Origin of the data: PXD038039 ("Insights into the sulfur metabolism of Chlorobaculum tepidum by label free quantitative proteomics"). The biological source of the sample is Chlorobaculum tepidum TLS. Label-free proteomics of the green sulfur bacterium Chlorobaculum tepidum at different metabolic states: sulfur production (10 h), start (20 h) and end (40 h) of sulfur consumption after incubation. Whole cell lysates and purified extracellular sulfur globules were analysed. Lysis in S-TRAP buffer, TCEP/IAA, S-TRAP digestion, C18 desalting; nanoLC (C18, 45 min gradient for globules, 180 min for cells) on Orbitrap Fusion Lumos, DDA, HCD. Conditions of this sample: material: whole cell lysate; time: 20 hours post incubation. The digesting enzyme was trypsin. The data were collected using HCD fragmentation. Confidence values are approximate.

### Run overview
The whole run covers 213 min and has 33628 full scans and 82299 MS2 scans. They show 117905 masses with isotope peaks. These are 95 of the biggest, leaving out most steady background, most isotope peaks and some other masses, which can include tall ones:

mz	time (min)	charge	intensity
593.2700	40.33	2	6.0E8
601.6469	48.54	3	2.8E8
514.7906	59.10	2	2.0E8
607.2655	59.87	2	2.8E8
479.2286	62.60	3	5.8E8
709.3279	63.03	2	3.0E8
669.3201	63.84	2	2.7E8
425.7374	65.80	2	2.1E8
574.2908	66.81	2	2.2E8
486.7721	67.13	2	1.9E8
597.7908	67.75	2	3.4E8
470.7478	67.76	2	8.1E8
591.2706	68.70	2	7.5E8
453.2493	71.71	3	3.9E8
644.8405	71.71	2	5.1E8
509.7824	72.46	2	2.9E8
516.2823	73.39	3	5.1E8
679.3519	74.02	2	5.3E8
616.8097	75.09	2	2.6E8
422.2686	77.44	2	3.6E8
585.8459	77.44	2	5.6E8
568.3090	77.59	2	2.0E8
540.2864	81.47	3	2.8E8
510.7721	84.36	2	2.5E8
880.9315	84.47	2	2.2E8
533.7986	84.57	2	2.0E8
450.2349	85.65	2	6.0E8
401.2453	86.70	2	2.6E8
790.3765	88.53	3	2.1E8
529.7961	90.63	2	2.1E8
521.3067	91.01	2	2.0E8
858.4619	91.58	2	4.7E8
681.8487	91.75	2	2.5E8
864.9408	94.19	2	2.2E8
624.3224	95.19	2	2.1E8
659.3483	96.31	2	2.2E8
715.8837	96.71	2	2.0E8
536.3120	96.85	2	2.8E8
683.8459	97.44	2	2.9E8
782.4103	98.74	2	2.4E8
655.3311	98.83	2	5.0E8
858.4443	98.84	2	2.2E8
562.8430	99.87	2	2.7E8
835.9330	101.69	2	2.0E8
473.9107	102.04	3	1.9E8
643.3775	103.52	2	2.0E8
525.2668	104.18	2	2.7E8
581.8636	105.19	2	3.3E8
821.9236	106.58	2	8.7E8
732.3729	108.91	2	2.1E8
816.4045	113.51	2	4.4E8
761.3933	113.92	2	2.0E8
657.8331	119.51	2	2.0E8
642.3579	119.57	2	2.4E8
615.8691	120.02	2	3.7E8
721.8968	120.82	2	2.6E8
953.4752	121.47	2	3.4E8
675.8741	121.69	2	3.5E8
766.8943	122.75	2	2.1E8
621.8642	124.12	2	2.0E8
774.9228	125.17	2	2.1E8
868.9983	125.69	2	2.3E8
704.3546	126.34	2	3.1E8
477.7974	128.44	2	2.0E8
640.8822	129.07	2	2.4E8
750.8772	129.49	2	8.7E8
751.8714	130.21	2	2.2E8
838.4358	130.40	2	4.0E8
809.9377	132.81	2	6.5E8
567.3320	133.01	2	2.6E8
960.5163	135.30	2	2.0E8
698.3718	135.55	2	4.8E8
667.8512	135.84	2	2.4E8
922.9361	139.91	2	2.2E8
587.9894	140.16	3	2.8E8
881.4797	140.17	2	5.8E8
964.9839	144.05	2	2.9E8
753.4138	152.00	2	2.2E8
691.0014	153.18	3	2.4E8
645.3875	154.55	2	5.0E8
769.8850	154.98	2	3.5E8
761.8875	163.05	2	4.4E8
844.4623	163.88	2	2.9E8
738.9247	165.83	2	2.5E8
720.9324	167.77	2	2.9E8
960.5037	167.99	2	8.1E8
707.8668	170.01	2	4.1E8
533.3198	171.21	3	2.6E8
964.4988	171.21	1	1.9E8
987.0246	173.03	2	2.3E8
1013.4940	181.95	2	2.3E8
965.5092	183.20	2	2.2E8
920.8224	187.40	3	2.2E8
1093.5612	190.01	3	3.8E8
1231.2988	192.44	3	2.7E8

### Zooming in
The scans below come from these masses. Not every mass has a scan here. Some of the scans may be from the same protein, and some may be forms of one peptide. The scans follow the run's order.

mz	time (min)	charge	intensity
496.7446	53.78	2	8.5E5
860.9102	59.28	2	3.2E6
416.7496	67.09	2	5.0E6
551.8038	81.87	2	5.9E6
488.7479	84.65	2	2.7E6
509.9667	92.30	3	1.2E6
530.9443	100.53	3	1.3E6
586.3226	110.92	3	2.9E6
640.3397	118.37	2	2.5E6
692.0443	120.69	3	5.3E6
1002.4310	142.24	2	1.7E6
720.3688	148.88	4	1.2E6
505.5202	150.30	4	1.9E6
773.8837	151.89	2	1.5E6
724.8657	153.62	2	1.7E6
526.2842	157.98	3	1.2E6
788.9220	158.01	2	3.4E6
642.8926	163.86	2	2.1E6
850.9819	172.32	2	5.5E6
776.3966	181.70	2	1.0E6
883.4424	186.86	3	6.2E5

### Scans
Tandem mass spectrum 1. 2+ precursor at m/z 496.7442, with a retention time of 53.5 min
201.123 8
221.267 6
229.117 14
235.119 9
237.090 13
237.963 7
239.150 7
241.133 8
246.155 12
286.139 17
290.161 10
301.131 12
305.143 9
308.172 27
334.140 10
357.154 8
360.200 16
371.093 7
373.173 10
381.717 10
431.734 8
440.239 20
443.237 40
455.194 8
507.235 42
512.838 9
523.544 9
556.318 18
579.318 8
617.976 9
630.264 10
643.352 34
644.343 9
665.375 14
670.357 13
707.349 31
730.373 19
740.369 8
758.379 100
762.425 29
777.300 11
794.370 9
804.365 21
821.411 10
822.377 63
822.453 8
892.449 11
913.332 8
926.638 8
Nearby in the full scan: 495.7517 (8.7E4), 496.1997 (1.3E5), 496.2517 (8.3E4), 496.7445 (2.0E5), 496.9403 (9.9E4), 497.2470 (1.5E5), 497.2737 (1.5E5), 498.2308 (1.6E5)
Proposed peptide: GIDSIM(+15.99)NAR (confidence 99%)
Source protein: N-acetyltransferase domain-containing protein (CT0983, Q8KDR2)
Fragment annotation: 246.155 (y2), 286.139 (b3), 360.200 (y3), 373.173 (b4), 443.237 (y4-CH4SO), 507.235 (y4), 556.318 (y5-CH4SO), 643.352 (y6-CH4SO), 707.349 (y6), 758.379 (y7-CH4SO), 804.365 (y7-H2O), 822.377 (y7)

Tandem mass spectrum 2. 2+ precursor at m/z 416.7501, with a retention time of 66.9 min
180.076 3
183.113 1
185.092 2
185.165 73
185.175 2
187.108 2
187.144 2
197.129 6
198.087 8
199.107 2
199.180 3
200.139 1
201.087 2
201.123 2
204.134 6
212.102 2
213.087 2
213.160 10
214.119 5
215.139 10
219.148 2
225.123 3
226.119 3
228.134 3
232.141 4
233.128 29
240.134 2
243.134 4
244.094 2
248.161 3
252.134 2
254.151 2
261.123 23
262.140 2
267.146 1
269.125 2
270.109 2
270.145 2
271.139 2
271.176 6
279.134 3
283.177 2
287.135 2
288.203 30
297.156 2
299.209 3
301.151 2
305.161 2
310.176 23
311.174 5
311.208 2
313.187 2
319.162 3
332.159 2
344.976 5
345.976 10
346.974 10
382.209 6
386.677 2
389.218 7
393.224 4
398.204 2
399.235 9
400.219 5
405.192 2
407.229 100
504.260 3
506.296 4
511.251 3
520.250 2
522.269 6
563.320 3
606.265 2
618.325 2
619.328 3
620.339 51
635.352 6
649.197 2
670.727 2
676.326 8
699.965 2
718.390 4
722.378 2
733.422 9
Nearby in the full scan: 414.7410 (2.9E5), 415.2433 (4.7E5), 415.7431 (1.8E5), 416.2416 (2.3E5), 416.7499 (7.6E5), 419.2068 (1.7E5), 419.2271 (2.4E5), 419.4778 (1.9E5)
Proposed peptide: VIGGVPYK (confidence 99%)
Source protein: N-acetyltransferase domain-containing protein (CT0983, Q8KDR2)
Fragment annotation: 185.165 (a2), 197.129 (internal VP), 213.160 (b2), 214.119 (internal GGV), 228.134 (internal IGG), 233.128 (internal PY-CO), 254.151 (internal GVP), 261.123 (internal PY), 310.176 (y2), 311.174 (internal GGVP), 389.218 (y3-H2O), 407.229 (y3), 506.296 (y4), 563.320 (y5), 620.339 (y6), 733.422 (y7)

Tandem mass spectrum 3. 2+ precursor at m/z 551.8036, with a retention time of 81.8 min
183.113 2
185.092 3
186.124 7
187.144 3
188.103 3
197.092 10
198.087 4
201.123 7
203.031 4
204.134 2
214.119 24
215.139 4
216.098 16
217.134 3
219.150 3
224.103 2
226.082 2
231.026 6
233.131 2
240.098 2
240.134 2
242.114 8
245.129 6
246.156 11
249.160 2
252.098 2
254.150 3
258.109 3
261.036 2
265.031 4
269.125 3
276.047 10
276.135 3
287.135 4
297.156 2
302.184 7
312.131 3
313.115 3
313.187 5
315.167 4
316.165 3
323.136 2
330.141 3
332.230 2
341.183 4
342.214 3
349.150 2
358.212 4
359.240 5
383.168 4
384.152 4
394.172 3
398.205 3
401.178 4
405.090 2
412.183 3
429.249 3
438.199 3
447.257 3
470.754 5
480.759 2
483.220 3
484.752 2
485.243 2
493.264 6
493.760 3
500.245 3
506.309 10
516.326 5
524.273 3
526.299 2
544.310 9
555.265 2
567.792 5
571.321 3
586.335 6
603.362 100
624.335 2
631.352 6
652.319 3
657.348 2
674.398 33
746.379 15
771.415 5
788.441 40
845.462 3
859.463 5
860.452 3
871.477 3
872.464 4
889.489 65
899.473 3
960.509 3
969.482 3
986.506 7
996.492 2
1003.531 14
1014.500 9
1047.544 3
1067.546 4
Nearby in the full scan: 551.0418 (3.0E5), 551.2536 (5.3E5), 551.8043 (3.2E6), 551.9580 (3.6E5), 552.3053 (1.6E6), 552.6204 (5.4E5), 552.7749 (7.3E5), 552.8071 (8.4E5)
Proposed peptide: VNTNAPFIAR (confidence 99%)
Source protein: CinA-like protein (CT2029, Q8KAX2)
Fragment annotation: 186.124 (a2), 188.103 (internal NT-CO), 197.092 (b2-NH3), 198.087 (internal NT-H2O), 214.119 (b2), 216.098 (internal NT), 217.134 (internal PF-CO), 245.129 (internal PF), 246.156 (y2), 269.125 (internal TNA-H2O), 287.135 (internal TNA), 297.156 (b3-H2O), 302.184 (y5²⁺), 312.131 (internal NTN-H2O), 315.167 (b3), 316.165 (internal APF), 330.141 (internal NTN), 342.214 (y3-NH3), 358.212 (internal PFI), 359.240 (y3), 401.178 (internal NTNA), 412.183 (b4-NH3), 429.249 (internal APFI), 483.220 (b5-NH3), 493.264 (y9-H2O²⁺), 493.760 (y9-NH3²⁺), 500.245 (b5), 506.309 (y4), 586.335 (y5-NH3), 603.362 (y5), 674.398 (y6), 771.415 (y7-NH3), 788.441 (y7), 871.477 (y8-H2O), 872.464 (y8-NH3), 889.489 (y8), 986.506 (y9-NH3), 1003.531 (y9)

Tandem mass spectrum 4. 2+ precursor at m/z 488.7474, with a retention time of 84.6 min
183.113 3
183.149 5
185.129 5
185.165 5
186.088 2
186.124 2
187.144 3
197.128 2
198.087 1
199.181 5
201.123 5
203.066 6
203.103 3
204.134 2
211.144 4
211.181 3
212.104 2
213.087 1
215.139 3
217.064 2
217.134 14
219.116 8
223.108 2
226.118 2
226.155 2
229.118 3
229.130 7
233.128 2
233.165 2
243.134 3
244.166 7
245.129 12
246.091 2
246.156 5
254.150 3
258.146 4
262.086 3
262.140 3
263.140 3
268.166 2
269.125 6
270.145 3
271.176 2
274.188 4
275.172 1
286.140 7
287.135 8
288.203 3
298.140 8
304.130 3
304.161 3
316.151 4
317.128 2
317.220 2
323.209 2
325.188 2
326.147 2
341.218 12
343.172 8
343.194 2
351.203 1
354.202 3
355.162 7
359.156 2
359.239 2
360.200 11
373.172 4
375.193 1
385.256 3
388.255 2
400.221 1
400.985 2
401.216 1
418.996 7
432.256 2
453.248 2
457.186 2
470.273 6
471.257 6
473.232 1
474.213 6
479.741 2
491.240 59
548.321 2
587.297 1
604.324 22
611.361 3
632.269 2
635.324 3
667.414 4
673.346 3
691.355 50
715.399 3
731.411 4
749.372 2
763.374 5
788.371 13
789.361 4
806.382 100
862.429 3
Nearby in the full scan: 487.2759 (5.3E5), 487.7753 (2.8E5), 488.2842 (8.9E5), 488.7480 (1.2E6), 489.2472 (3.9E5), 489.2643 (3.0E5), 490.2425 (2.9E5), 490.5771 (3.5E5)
Against scan 1, this peptide measures about 15.99 Da lighter. Recurring here: scan 1's b3, b4, y2 and y3. Moved by the same mass: that scan's y4 to 491.240, y6 to 691.355, y7 to 806.382.
Proposed peptide: GIDSIMNAR (confidence 99%)
Source protein: N-acetyltransferase domain-containing protein (CT0983, Q8KDR2)
Fragment annotation: 183.113 (internal SI-H2O), 186.088 (internal NA), 201.123 (internal SI), 203.066 (internal DS), 229.118 (internal ID), 229.130 (y2-NH3), 246.091 (internal MN), 246.156 (y2), 258.146 (a3), 286.140 (b3), 298.140 (internal IDS-H2O), 316.151 (internal IDS), 317.128 (internal MNA), 343.172 (y3-NH3), 355.162 (b4-H2O), 360.200 (y3), 373.172 (b4), 473.232 (y4-H2O), 474.213 (y4-NH3), 479.741 (parent-H2O²⁺), 491.240 (y4), 587.297 (y5-NH3), 604.324 (y5), 673.346 (y6-H2O), 691.355 (y6), 788.371 (y7-H2O), 789.361 (y7-NH3), 806.382 (y7)

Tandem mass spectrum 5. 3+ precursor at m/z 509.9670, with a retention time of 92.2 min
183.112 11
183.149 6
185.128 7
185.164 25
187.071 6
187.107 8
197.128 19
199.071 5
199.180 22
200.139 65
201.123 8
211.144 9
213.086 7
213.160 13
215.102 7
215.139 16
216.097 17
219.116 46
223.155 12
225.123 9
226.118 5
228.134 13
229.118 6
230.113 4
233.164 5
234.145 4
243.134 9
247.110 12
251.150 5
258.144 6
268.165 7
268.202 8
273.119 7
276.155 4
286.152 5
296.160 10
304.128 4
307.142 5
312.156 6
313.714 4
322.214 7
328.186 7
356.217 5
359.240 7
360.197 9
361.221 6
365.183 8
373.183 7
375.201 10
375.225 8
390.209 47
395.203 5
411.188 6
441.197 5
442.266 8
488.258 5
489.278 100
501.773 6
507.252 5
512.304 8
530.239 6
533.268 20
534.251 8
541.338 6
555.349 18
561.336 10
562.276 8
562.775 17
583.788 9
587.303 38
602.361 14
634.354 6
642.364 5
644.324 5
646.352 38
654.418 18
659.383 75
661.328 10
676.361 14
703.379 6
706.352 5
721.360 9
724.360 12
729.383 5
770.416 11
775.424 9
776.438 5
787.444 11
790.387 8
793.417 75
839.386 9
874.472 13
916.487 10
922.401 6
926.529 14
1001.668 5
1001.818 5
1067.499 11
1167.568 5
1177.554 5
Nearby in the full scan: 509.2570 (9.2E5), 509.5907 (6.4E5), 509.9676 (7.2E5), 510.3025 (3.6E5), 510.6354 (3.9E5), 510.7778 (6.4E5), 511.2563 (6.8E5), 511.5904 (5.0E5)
Proposed peptide: AKELLVSQGIVSQR (confidence 99%)
Source protein: Zinc metallopeptidase (CT0786, Q8KEA3)
Fragment annotation: 183.112 (b2-NH3), 200.139 (b2), 273.119 (internal SQG), 286.152 (y2-NH3), 312.156 (b3-NH3), 356.217 (internal ELL), 373.183 (y3-NH3), 390.209 (y3), 442.266 (b4), 489.278 (y4), 555.349 (b5), 561.336 (b11-NH3²⁺), 602.361 (y5), 654.418 (b6), 659.383 (y6), 770.416 (y7-NH3), 787.444 (y7), 874.472 (y8), 926.529 (b9)
Another precursor seems to contribute: M(+15.99)VIVDIDHPDVEK (3+), giving 247.110 (b2), 276.155 (y2), 360.197 (b3), 375.225 (y3), 587.303 (y5), 724.360 (y6), 839.386 (y7), 1067.499 (y9)

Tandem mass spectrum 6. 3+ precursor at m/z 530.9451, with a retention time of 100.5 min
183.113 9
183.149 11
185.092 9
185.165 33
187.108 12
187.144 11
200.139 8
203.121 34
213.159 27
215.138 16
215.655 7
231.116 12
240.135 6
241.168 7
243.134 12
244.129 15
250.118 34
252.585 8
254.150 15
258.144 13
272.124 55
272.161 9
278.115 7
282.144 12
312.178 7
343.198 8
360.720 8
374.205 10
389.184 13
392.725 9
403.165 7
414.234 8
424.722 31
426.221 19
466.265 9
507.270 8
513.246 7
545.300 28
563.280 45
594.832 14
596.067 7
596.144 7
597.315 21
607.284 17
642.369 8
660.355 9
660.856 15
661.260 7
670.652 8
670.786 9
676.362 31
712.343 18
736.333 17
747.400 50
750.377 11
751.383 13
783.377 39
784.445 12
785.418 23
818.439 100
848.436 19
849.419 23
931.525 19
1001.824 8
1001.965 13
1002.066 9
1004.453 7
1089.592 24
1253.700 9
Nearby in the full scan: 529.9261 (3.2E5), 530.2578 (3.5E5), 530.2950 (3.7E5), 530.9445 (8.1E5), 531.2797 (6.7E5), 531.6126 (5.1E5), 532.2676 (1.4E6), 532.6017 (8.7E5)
Proposed peptide: DGVMVGTIAAIHNHR (confidence 99%)
Source protein: N-acetyltransferase domain-containing protein (CT0983, Q8KDR2)
Fragment annotation: 240.135 (internal VGT-H2O), 244.129 (a3), 254.150 (internal GTI-H2O), 258.144 (internal VGT), 272.124 (b3), 272.161 (internal GTI), 282.144 (y4²⁺), 312.178 (y2), 343.198 (internal GTIA), 374.205 (y6²⁺), 389.184 (internal MVGT), 403.165 (b4), 426.221 (y3), 466.265 (y8²⁺), 545.300 (y10²⁺), 563.280 (y4), 594.832 (y11²⁺), 660.355 (y12²⁺), 660.856 (y12²⁺ iso1), 676.362 (y5), 747.400 (y6), 818.439 (y7), 931.525 (y8), 1089.592 (y10)

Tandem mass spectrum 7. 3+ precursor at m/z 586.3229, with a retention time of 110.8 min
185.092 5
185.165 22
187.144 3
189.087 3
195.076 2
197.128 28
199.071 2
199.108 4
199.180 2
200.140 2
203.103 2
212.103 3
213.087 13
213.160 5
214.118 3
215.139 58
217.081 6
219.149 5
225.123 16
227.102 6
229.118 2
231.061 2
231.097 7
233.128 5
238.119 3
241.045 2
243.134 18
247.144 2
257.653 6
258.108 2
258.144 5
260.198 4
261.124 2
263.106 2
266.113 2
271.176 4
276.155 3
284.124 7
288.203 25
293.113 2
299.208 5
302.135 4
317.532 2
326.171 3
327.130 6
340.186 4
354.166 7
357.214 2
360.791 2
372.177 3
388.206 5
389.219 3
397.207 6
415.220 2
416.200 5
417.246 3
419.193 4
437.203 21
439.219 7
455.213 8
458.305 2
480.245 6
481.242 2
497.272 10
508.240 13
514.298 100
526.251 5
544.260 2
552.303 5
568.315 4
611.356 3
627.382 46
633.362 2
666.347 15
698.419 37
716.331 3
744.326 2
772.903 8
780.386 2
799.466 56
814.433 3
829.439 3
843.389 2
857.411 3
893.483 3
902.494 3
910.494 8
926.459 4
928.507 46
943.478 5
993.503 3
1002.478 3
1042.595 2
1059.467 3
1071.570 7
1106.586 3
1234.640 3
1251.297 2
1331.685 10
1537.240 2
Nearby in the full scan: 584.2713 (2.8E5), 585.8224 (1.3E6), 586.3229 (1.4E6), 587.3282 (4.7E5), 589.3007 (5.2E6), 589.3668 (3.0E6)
Compared with scan 2, this peptide measures about 924.46 Da heavier. The peaks in common include scan 2's b2. Shifted by that mass: scan 2's y2 to 1234.640 (y9 here), y3 to 1331.685 (y10 here).
Proposed peptide: VIGGVPYKEYVIYEK (confidence 90%)
Source protein: N-acetyltransferase domain-containing protein (CT0983, Q8KDR2)
Fragment annotation: 185.165 (a2), 213.160 (b2), 258.144 (y2-H2O), 276.155 (y2), 439.219 (y3), 552.303 (y4), 633.362 (y5-H2O), 666.347 (y10²⁺), 772.903 (y13²⁺), 814.433 (y6), 829.439 (y14²⁺), 943.478 (y7), 1071.570 (y8), 1106.586 (b10), 1234.640 (y9), 1331.685 (y10)
Another precursor seems to contribute: ELETALPELR (2+), giving 243.134 (b2), 288.203 (y2), 372.177 (b3), 417.246 (y3), 514.298 (y4), 544.260 (b5), 627.382 (y5), 698.419 (y6), 799.466 (y7), 928.507 (y8)

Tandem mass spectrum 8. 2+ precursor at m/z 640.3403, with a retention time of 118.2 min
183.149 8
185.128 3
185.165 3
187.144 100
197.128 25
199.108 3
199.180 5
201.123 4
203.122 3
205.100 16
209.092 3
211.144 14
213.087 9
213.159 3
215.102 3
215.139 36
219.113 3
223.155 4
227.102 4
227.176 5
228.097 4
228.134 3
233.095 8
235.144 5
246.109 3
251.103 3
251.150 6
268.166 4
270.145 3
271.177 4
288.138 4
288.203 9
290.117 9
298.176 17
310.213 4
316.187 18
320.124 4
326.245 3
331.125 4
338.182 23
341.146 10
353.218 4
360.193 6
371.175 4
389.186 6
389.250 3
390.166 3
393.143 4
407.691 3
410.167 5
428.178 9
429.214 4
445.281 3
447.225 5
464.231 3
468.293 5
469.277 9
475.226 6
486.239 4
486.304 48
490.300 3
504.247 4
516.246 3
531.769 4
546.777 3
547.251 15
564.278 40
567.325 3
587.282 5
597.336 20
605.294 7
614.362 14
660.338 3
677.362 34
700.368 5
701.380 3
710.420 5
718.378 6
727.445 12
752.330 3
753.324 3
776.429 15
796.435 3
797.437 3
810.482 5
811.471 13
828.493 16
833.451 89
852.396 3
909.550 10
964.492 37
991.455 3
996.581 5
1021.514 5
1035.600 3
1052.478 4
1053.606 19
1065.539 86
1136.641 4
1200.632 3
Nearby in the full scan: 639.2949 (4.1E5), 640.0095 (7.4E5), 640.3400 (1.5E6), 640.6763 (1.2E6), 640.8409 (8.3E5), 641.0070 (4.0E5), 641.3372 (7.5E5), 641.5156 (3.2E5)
Proposed peptide: TITMGVLPEYR (confidence 99%)
Source protein: N-acetyltransferase domain-containing protein (CT0983, Q8KDR2)
Fragment annotation: 183.149 (internal LP-CO), 185.165 (internal VL-CO), 187.144 (a2), 197.128 (b2-H2O), 199.108 (internal PE-CO), 205.100 (internal TM-CO), 209.092 (internal PE-H2O), 211.144 (internal LP), 213.159 (internal VL), 215.139 (b2), 227.102 (internal PE), 233.095 (internal TM), 288.138 (internal MGV), 290.117 (internal TMG), 298.176 (b3-H2O), 310.213 (internal VLP), 316.187 (b3), 338.182 (y2), 389.186 (internal TMGV), 390.166 (internal PEY), 429.214 (b4-H2O), 447.225 (b4), 486.239 (b5-H2O), 504.247 (b5), 547.251 (y4-NH3), 564.278 (y4), 660.338 (y5-NH3), 677.362 (y5), 776.429 (y6), 833.451 (y7), 964.492 (y8), 1065.539 (y9)

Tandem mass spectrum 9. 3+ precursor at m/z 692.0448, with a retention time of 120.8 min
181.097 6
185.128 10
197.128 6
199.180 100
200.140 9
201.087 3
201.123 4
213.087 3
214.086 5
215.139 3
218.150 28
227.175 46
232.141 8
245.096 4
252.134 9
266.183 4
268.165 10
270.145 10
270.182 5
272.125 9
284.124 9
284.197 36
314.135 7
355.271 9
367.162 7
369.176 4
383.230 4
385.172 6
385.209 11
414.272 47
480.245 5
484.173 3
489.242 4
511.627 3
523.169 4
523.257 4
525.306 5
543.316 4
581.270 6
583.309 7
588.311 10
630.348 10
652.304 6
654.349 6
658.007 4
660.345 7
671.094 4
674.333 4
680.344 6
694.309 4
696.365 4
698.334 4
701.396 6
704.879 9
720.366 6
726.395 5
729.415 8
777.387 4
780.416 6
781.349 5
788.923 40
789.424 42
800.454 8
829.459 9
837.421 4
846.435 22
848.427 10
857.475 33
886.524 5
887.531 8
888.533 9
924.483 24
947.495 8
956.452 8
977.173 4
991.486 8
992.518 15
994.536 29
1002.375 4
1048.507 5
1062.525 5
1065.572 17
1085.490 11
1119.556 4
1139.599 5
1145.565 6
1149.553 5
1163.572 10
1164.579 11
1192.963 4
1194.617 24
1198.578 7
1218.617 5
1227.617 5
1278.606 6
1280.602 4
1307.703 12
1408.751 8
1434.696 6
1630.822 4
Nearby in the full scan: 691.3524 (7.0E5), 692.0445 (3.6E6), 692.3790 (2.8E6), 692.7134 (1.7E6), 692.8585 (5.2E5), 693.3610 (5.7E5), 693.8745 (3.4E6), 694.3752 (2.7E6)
Proposed peptide: LLGVDPATIEAHGAVSEPVAK (confidence 99%)
Source protein: CinA-like protein (CT2029, Q8KAX2)
Fragment annotation: 197.128 (internal PV), 199.180 (a2), 200.140 (y2-H2O), 201.087 (internal EA), 201.123 (y2-NH3), 213.087 (internal DP), 215.139 (internal TI), 218.150 (y2), 227.175 (b2), 252.134 (internal PAT-H2O), 268.165 (internal PVA), 270.145 (internal PAT), 270.182 (internal LGV), 272.125 (internal GVD), 284.124 (internal DPA), 284.197 (b3), 314.135 (internal SEP), 369.176 (internal GVDP), 383.230 (internal PATI), 385.172 (internal DPAT), 385.209 (internal LGVD), 414.272 (y4), 525.306 (y5-H2O), 543.316 (y5), 583.309 (internal PATIEA), 630.348 (y6), 654.349 (y13²⁺), 696.365 (y14-NH3²⁺), 704.879 (y14²⁺), 729.415 (y7), 780.416 (y16-NH3²⁺), 788.923 (y16²⁺), 789.424 (y16²⁺ iso1), 800.454 (y8), 846.435 (y17²⁺), 857.475 (y9), 924.483 (y19²⁺), 994.536 (y10), 1065.572 (y11), 1194.617 (y12), 1307.703 (y13), 1408.751 (y14)

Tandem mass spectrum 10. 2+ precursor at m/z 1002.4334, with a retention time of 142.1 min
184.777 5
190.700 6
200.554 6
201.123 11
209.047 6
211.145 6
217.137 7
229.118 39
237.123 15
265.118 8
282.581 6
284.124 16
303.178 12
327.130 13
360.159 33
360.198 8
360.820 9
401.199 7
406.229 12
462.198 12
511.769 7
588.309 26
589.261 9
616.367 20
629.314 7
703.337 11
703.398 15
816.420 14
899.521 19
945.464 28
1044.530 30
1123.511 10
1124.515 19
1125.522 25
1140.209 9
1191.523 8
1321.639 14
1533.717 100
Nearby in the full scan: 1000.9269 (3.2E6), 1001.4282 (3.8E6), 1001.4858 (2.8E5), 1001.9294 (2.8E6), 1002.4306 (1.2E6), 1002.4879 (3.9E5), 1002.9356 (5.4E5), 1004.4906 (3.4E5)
Proposed peptide: unidentified

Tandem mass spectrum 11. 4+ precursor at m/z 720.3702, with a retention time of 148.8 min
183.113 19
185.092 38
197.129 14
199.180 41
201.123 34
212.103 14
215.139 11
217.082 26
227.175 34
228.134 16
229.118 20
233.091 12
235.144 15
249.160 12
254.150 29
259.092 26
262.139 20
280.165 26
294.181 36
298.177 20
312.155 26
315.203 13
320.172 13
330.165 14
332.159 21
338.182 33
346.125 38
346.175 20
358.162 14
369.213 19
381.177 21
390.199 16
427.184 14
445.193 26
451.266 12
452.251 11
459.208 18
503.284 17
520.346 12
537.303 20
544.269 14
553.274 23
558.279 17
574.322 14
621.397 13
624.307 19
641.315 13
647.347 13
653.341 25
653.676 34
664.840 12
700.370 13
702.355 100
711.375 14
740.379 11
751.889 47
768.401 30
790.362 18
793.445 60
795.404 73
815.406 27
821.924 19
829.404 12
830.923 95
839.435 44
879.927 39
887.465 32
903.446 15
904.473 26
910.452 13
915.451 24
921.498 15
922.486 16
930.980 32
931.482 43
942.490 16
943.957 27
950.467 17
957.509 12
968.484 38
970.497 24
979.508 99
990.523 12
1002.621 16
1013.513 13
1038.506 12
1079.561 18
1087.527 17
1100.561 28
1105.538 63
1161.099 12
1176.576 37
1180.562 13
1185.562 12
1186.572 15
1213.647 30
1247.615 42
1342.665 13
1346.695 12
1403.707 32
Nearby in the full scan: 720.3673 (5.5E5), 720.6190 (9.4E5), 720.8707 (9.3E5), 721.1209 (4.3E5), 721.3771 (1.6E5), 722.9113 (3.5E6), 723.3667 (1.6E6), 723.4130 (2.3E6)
Proposed peptide: LSEEVYSLPSIASVGVAAHEAGHALQDK (confidence 99%)
Source protein: Zinc metallopeptidase (CT0786, Q8KEA3)
Fragment annotation: 183.113 (b2-H2O), 185.092 (internal PS), 201.123 (b2), 217.082 (internal SE), 228.134 (internal GVA), 229.118 (internal EV), 259.092 (internal EE), 262.139 (y2), 280.165 (internal SLP-H2O), 298.177 (internal SLP), 312.155 (b3-H2O), 330.165 (b3), 346.125 (internal SEE), 358.162 (internal EEV), 369.213 (internal PSIA), 390.199 (y3), 445.193 (internal SEEV), 459.208 (b4), 503.284 (y4), 544.269 (y10-H2O²⁺), 553.274 (y10²⁺), 558.279 (b5), 574.322 (y5), 624.307 (y12²⁺), 653.341 (y20³⁺), 653.676 (y20³⁺ iso1), 664.840 (y13-H2O²⁺), 702.355 (y14²⁺), 711.375 (y6), 751.889 (y15²⁺), 768.401 (y7), 790.362 (b7-H2O), 795.404 (y16²⁺), 821.924 (y17-H2O²⁺), 830.923 (y17²⁺), 839.435 (y8), 887.465 (y18²⁺), 903.446 (b8-H2O), 930.980 (y19²⁺), 931.482 (y19²⁺ iso1), 950.467 (y9-H2O), 968.484 (y9), 970.497 (y20-H2O²⁺), 979.508 (y20²⁺), 1079.561 (y22²⁺), 1087.527 (b10-H2O), 1105.538 (b10), 1161.099 (y23²⁺), 1176.576 (y11), 1247.615 (y12), 1346.695 (y13), 1403.707 (y14)
Another precursor seems to contribute: ISHLSNLTM(+15.99)RPFTDEAGAQGDTLIFK (4+), giving 294.181 (y2), 338.182 (b3), 451.266 (b4), 520.346 (y4), 621.397 (y5), 793.445 (y7), 921.498 (y8), 1013.513 (b9)

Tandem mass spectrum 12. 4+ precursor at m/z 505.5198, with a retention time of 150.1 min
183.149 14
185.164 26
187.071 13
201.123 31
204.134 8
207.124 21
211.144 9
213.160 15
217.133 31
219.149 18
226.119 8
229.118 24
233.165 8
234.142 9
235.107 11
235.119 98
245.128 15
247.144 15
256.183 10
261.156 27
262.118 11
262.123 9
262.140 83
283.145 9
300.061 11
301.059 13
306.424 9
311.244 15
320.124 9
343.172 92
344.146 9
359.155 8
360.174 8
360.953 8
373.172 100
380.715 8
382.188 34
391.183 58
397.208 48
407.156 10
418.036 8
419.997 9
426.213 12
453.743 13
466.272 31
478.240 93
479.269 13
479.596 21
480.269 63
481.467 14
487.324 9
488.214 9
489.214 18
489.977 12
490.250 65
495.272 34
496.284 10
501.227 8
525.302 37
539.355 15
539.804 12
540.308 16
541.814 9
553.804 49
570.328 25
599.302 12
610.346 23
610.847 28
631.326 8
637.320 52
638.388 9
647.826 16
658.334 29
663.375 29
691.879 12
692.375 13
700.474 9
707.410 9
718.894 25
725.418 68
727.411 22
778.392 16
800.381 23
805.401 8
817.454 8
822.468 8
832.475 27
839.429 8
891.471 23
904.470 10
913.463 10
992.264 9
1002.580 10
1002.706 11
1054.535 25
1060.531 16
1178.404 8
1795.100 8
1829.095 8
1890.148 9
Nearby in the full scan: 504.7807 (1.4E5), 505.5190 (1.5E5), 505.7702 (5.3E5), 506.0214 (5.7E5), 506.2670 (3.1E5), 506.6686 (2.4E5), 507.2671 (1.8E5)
Proposed peptide: SLKPLADPHFIYFVEDK (confidence 99%)
Source protein: N-acetyltransferase domain-containing protein (CT0983, Q8KDR2)
Fragment annotation: 201.123 (b2), 262.140 (y2), 344.146 (internal VED), 373.172 (y3-H2O), 382.188 (internal PHF), 391.183 (y3), 397.208 (internal PLAD), 480.269 (b9²⁺), 490.250 (y4), 495.272 (internal PHFI), 539.355 (b5), 553.804 (b10²⁺), 599.302 (y9²⁺), 610.346 (b11²⁺), 610.847 (b11²⁺ iso1), 637.320 (y5), 647.826 (y10²⁺), 658.334 (internal PHFIY), 691.879 (b12²⁺), 692.375 (b12²⁺ iso1), 707.410 (b7-H2O), 725.418 (b7), 800.381 (y6), 805.401 (internal PHFIYF), 822.468 (b8), 913.463 (y7), 1060.531 (y8)

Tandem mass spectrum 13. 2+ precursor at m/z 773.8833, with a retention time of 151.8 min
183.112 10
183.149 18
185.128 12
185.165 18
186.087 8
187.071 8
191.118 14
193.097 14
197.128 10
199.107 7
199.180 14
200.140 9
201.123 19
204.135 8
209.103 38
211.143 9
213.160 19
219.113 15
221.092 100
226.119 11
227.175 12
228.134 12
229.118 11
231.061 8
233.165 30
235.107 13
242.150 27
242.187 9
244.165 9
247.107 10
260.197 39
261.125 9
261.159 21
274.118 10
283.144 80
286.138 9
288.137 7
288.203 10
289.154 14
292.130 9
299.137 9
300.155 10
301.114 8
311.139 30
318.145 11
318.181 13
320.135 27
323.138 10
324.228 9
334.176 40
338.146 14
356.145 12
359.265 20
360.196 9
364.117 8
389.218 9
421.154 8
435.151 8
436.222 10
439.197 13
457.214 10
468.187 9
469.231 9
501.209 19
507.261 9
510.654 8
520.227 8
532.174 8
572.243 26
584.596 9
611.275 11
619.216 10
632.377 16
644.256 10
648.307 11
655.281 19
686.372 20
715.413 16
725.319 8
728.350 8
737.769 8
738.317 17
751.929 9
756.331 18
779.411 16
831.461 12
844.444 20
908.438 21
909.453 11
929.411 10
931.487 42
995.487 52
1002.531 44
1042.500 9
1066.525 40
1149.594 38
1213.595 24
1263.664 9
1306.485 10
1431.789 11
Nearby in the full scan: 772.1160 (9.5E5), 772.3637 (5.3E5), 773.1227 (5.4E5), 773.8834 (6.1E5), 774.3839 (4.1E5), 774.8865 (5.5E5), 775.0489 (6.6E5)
Proposed peptide: YGLFASEM(+15.99)SWVLK (confidence 99%)
Source protein: N-acetyltransferase domain-containing protein (CT0983, Q8KDR2)
Fragment annotation: 193.097 (a2), 221.092 (b2), 242.187 (y2-H2O), 260.197 (y2), 318.181 (internal GLF), 334.176 (b3), 359.265 (y3), 364.117 (internal SEM(+15.99)), 389.218 (internal GLFA), 421.154 (internal M(+15.99)SW), 435.151 (internal ASEM(+15.99)), 632.377 (y5), 715.413 (y6-CH4SO), 779.411 (y6), 931.487 (y8-CH4SO), 995.487 (y8), 1002.531 (y9-CH4SO), 1066.525 (y9), 1149.594 (y10-CH4SO), 1213.595 (y10)

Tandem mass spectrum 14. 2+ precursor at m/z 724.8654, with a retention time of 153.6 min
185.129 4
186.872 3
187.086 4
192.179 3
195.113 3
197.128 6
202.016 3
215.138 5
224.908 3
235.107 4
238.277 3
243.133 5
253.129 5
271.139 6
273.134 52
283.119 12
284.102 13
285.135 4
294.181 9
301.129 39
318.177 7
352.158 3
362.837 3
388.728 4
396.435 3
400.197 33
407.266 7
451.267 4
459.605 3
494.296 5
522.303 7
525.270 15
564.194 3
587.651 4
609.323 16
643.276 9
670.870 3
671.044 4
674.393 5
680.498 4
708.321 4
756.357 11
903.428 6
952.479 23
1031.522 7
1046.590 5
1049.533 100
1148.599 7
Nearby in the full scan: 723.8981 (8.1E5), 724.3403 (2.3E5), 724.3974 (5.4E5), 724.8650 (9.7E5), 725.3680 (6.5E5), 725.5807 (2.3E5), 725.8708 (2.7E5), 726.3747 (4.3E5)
Proposed peptide: NWVPPVISDYMK (confidence 90%)
Source protein: N-acetyltransferase domain-containing protein (CT0983, Q8KDR2)
Fragment annotation: 195.113 (internal PP), 197.128 (internal VP), 273.134 (a2), 283.119 (b2-H2O), 284.102 (b2-NH3), 294.181 (internal VPP), 301.129 (b2), 400.197 (b3), 407.266 (internal PPVI), 494.296 (internal PPVIS), 525.270 (y9²⁺), 609.323 (internal PPVISD), 643.276 (y5), 756.357 (y6), 952.479 (y8), 1031.522 (y9-H2O), 1049.533 (y9), 1148.599 (y10)

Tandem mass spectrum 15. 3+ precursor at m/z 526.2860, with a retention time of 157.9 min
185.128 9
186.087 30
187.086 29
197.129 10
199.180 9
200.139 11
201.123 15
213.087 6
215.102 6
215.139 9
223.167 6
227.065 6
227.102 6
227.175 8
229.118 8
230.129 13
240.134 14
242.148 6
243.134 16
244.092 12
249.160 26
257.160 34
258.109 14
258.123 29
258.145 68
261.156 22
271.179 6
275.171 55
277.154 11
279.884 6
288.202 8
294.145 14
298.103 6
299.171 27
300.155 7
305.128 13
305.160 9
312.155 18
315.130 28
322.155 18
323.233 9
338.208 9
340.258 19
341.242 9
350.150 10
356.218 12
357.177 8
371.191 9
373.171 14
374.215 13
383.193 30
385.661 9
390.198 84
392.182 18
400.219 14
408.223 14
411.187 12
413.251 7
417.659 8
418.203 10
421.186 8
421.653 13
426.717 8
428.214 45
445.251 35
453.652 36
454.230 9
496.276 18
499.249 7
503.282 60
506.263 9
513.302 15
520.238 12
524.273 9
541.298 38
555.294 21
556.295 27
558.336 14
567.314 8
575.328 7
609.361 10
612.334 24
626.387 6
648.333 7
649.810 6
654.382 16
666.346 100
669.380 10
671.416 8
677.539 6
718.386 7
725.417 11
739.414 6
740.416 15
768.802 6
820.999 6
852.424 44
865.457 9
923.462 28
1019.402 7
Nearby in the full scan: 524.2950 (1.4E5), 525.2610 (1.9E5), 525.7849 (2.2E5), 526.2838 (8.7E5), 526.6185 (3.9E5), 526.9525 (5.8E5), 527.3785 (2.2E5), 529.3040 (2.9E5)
Proposed peptide: IGQELLAWYIDQK (confidence 99%)
Source protein: N-acetyltransferase domain-containing protein (CT0983, Q8KDR2)
Fragment annotation: 257.160 (y2-H2O), 258.145 (y2-NH3), 271.179 (a3), 275.171 (y2), 299.171 (b3), 315.130 (internal GQE), 338.208 (internal ELL-H2O), 356.218 (internal ELL), 357.177 (internal IDQ), 371.191 (internal QEL), 373.171 (y3-NH3), 390.198 (y3), 392.182 (internal YID), 400.219 (a4), 411.187 (b4-NH3), 418.203 (y6-NH3²⁺), 421.186 (internal AWY), 426.717 (y6²⁺), 428.214 (b4), 503.282 (y4), 513.302 (a5), 520.238 (internal YIDQ), 524.273 (b5-NH3), 541.298 (b5), 626.387 (a6), 648.333 (y5-H2O), 654.382 (b6), 666.346 (y5), 725.417 (b7), 852.424 (y6), 923.462 (y7)

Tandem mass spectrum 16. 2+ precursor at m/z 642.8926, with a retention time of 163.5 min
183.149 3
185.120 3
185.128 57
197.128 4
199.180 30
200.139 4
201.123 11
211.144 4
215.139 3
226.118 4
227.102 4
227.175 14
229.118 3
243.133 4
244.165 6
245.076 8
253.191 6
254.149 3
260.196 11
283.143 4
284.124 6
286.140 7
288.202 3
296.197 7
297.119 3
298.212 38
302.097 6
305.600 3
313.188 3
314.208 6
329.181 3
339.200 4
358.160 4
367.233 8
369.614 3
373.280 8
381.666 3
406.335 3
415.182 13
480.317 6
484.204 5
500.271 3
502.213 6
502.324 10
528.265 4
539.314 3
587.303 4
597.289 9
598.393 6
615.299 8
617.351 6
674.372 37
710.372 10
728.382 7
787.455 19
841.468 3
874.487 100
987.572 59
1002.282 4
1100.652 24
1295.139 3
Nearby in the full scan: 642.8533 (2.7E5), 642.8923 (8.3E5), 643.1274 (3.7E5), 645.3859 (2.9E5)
Proposed peptide: AIIISIGDELLK (confidence 99%)
Source protein: CinA-like protein (CT2029, Q8KAX2)
Fragment annotation: 185.128 (b2), 199.180 (internal II-CO), 201.123 (internal IS), 215.139 (internal EL-CO), 227.175 (internal II), 243.133 (internal EL), 245.076 (internal DE), 260.196 (y2), 286.140 (internal IGD), 296.197 (internal IIS-H2O), 298.212 (b3), 302.097 (internal GDE), 314.208 (internal IIS), 358.160 (internal DEL), 373.280 (y3), 415.182 (internal IGDE), 480.317 (b5-H2O), 502.324 (y4), 617.351 (y5), 674.372 (y6), 787.455 (y7), 874.487 (y8), 987.572 (y9), 1100.652 (y10)

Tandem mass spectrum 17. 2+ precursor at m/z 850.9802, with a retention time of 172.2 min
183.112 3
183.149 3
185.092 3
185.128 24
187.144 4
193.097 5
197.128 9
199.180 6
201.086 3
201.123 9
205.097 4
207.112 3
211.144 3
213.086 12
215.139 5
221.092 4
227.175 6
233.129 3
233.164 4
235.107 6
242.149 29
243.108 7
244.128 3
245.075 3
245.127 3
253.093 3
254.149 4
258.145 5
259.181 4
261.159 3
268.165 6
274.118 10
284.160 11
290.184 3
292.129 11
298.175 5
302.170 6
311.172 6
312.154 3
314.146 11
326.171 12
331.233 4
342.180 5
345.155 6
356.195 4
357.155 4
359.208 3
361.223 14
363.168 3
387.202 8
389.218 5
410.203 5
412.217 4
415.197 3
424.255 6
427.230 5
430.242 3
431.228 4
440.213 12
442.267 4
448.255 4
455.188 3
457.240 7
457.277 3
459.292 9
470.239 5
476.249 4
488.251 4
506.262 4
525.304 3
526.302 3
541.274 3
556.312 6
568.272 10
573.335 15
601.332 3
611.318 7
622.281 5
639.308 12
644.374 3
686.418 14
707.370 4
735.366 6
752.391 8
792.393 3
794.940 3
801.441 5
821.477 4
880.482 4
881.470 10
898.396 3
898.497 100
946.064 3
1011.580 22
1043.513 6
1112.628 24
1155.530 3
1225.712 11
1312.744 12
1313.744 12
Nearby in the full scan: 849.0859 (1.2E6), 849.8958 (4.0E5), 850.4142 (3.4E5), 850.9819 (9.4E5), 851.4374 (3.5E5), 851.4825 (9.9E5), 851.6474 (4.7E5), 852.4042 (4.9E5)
Proposed peptide: AIGFSLTLPDINQALK (confidence 99%)
Source protein: N-acetyltransferase domain-containing protein (CT0983, Q8KDR2)
Fragment annotation: 183.112 (internal SL-H2O), 183.149 (internal LP-CO), 185.092 (internal PD-CO), 185.128 (b2), 187.144 (internal LT-CO), 197.128 (internal LT-H2O), 201.123 (internal SL), 205.097 (internal GF), 207.112 (internal FS-CO), 211.144 (internal LP), 213.086 (internal PD), 215.139 (internal LT), 235.107 (internal FS), 242.149 (b3), 243.108 (internal NQ), 274.118 (internal GFS-H2O), 284.160 (internal SLT-H2O), 292.129 (internal GFS), 302.170 (internal SLT), 314.146 (internal NQA), 326.171 (internal LPD), 331.233 (y3), 356.195 (internal INQ), 361.223 (a4), 389.218 (b4), 427.230 (internal INQA), 440.213 (internal PDIN), 442.267 (y4-NH3), 448.255 (a5), 459.292 (y4), 476.249 (b5), 556.312 (y5-NH3), 568.272 (internal PDINQ), 573.335 (y5), 639.308 (internal PDINQA), 686.418 (y6), 801.441 (y7), 880.482 (y8-H2O), 881.470 (y8-NH3), 898.497 (y8), 1011.580 (y9), 1112.628 (y10), 1225.712 (y11), 1312.744 (y12), 1313.744 (y12 iso1)

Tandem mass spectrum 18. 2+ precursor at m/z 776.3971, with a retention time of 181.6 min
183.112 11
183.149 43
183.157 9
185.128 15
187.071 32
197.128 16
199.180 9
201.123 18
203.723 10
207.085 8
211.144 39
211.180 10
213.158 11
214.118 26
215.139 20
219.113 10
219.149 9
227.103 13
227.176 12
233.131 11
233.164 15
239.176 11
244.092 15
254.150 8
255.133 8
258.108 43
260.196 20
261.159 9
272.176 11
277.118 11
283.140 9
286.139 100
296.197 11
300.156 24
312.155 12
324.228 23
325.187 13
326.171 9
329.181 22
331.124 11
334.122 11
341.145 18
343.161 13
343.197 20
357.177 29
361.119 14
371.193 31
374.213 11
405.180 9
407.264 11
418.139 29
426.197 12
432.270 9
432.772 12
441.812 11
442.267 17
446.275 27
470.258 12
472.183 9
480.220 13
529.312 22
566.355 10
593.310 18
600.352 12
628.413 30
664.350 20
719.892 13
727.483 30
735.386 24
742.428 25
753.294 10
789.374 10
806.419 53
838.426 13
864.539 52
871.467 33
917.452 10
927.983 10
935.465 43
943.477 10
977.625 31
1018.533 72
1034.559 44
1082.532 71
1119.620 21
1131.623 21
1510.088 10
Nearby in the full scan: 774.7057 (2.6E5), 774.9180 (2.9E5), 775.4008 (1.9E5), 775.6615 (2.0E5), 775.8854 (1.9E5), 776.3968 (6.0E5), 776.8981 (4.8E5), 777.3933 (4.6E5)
Proposed peptide: VADALFEAAAM(+15.99)WLK (confidence 99%)
Source protein: N-acetyltransferase domain-containing protein (CT0983, Q8KDR2)
Fragment annotation: 214.118 (internal AAA), 258.108 (internal ADA), 260.196 (y2), 286.139 (b3), 300.156 (internal DAL), 329.181 (a4), 343.161 (internal EAAA), 357.177 (b4), 371.193 (internal ADAL), 442.267 (a5), 446.275 (y3), 470.258 (b5), 529.312 (y4-CH4SO), 593.310 (y4), 600.352 (y5-CH4SO), 664.350 (y5), 735.386 (y6), 742.428 (y7-CH4SO), 806.419 (y7), 871.467 (y8-CH4SO), 917.452 (y8-H2O), 935.465 (y8), 1018.533 (y9-CH4SO), 1082.532 (y9), 1131.623 (y10-CH4SO)

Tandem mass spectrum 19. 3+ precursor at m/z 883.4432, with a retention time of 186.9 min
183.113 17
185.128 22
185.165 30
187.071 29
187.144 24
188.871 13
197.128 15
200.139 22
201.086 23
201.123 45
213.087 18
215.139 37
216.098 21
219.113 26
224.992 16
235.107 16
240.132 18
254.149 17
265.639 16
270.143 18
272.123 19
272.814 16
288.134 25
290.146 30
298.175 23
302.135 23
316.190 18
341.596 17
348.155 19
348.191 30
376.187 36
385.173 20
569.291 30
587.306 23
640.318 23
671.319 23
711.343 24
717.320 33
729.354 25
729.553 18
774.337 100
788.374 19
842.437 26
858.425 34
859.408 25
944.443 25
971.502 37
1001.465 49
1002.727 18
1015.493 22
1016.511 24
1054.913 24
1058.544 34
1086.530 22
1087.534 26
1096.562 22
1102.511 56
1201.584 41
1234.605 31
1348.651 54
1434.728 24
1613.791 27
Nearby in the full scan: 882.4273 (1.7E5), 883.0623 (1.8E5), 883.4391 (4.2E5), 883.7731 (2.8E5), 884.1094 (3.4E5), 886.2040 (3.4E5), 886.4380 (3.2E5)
Proposed peptide: DSVTLALTEAEAVFVTGGLGPTNDDR (confidence 90%)
Source protein: CinA-like protein (CT2029, Q8KAX2)
Fragment annotation: 216.098 (internal TGG), 272.123 (internal AEA), 290.146 (y2), 302.135 (b3), 348.191 (internal FVT), 385.173 (b4-H2O), 569.291 (b6-H2O), 587.306 (b6), 717.320 (y6), 774.337 (y7), 944.443 (y9), 1001.465 (y10), 1102.511 (y11), 1348.651 (y13)

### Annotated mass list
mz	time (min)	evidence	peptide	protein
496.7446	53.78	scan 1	GIDSIM(+15.99)NAR	N-acetyltransferase domain-containing protein (Q8KDR2)
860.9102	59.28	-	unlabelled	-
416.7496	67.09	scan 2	VIGGVPYK	N-acetyltransferase domain-containing protein (Q8KDR2)
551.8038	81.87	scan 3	VNTNAPFIAR	CT2029
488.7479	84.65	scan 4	GIDSIMNAR	N-acetyltransferase domain-containing protein (Q8KDR2)
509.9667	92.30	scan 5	AKELLVSQGIVSQR	Zinc metallopeptidase (Q8KEA3)
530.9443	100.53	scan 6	DGVMVGTIAAIHNHR	N-acetyltransferase domain-containing protein (Q8KDR2)
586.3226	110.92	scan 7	VIGGVPYKEYVIYEK	N-acetyltransferase domain-containing protein (Q8KDR2)
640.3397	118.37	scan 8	TITMGVLPEYR	N-acetyltransferase domain-containing protein (Q8KDR2)
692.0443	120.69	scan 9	LLGVDPATIEAHGAVSEPVAK	CT2029
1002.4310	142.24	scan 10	unlabelled	-
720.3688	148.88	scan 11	LSEEVYSLPSIASVGVAAHEAGHALQDK	Zinc metallopeptidase (Q8KEA3)
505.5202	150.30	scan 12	SLKPLADPHFIYFVEDK	N-acetyltransferase domain-containing protein (Q8KDR2)
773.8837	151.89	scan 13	YGLFASEM(+15.99)SWVLK	N-acetyltransferase domain-containing protein (Q8KDR2)
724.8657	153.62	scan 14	NWVPPVISDYMK	N-acetyltransferase domain-containing protein (Q8KDR2)
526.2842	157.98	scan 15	IGQELLAWYIDQK	N-acetyltransferase domain-containing protein (Q8KDR2)
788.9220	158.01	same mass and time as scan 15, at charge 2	IGQELLAWYIDQK	N-acetyltransferase domain-containing protein (Q8KDR2)
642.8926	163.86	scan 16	AIIISIGDELLK	CT2029
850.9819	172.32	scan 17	AIGFSLTLPDINQALK	N-acetyltransferase domain-containing protein (Q8KDR2)
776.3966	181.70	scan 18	VADALFEAAAM(+15.99)WLK	N-acetyltransferase domain-containing protein (Q8KDR2)
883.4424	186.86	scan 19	DSVTLALTEAEAVFVTGGLGPTNDDR	CT2029

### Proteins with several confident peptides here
- Scans 1, 2, 4, 6, 7, 8, 12, 13, 14, 15, 17 and 18: 11 peptides of N-acetyltransferase domain-containing protein (CT0983, Q8KDR2). These scans cover residues 62-73, 96-110, 133-146, 198-210, 275-291, 295-310, 337-347, 350-358, 366-378 and 389-403 of its 405 residues.
- Scans 3, 9, 16 and 19: 4 peptides of CinA-like protein (CT2029, Q8KAX2). These scans cover residues 3-14, 18-27, 51-76 and 317-337 of its 423 residues.
- Scans 5 and 11: 2 peptides of Zinc metallopeptidase (CT0786, Q8KEA3). These scans cover residues 82-109 and 179-192 of its 231 residues.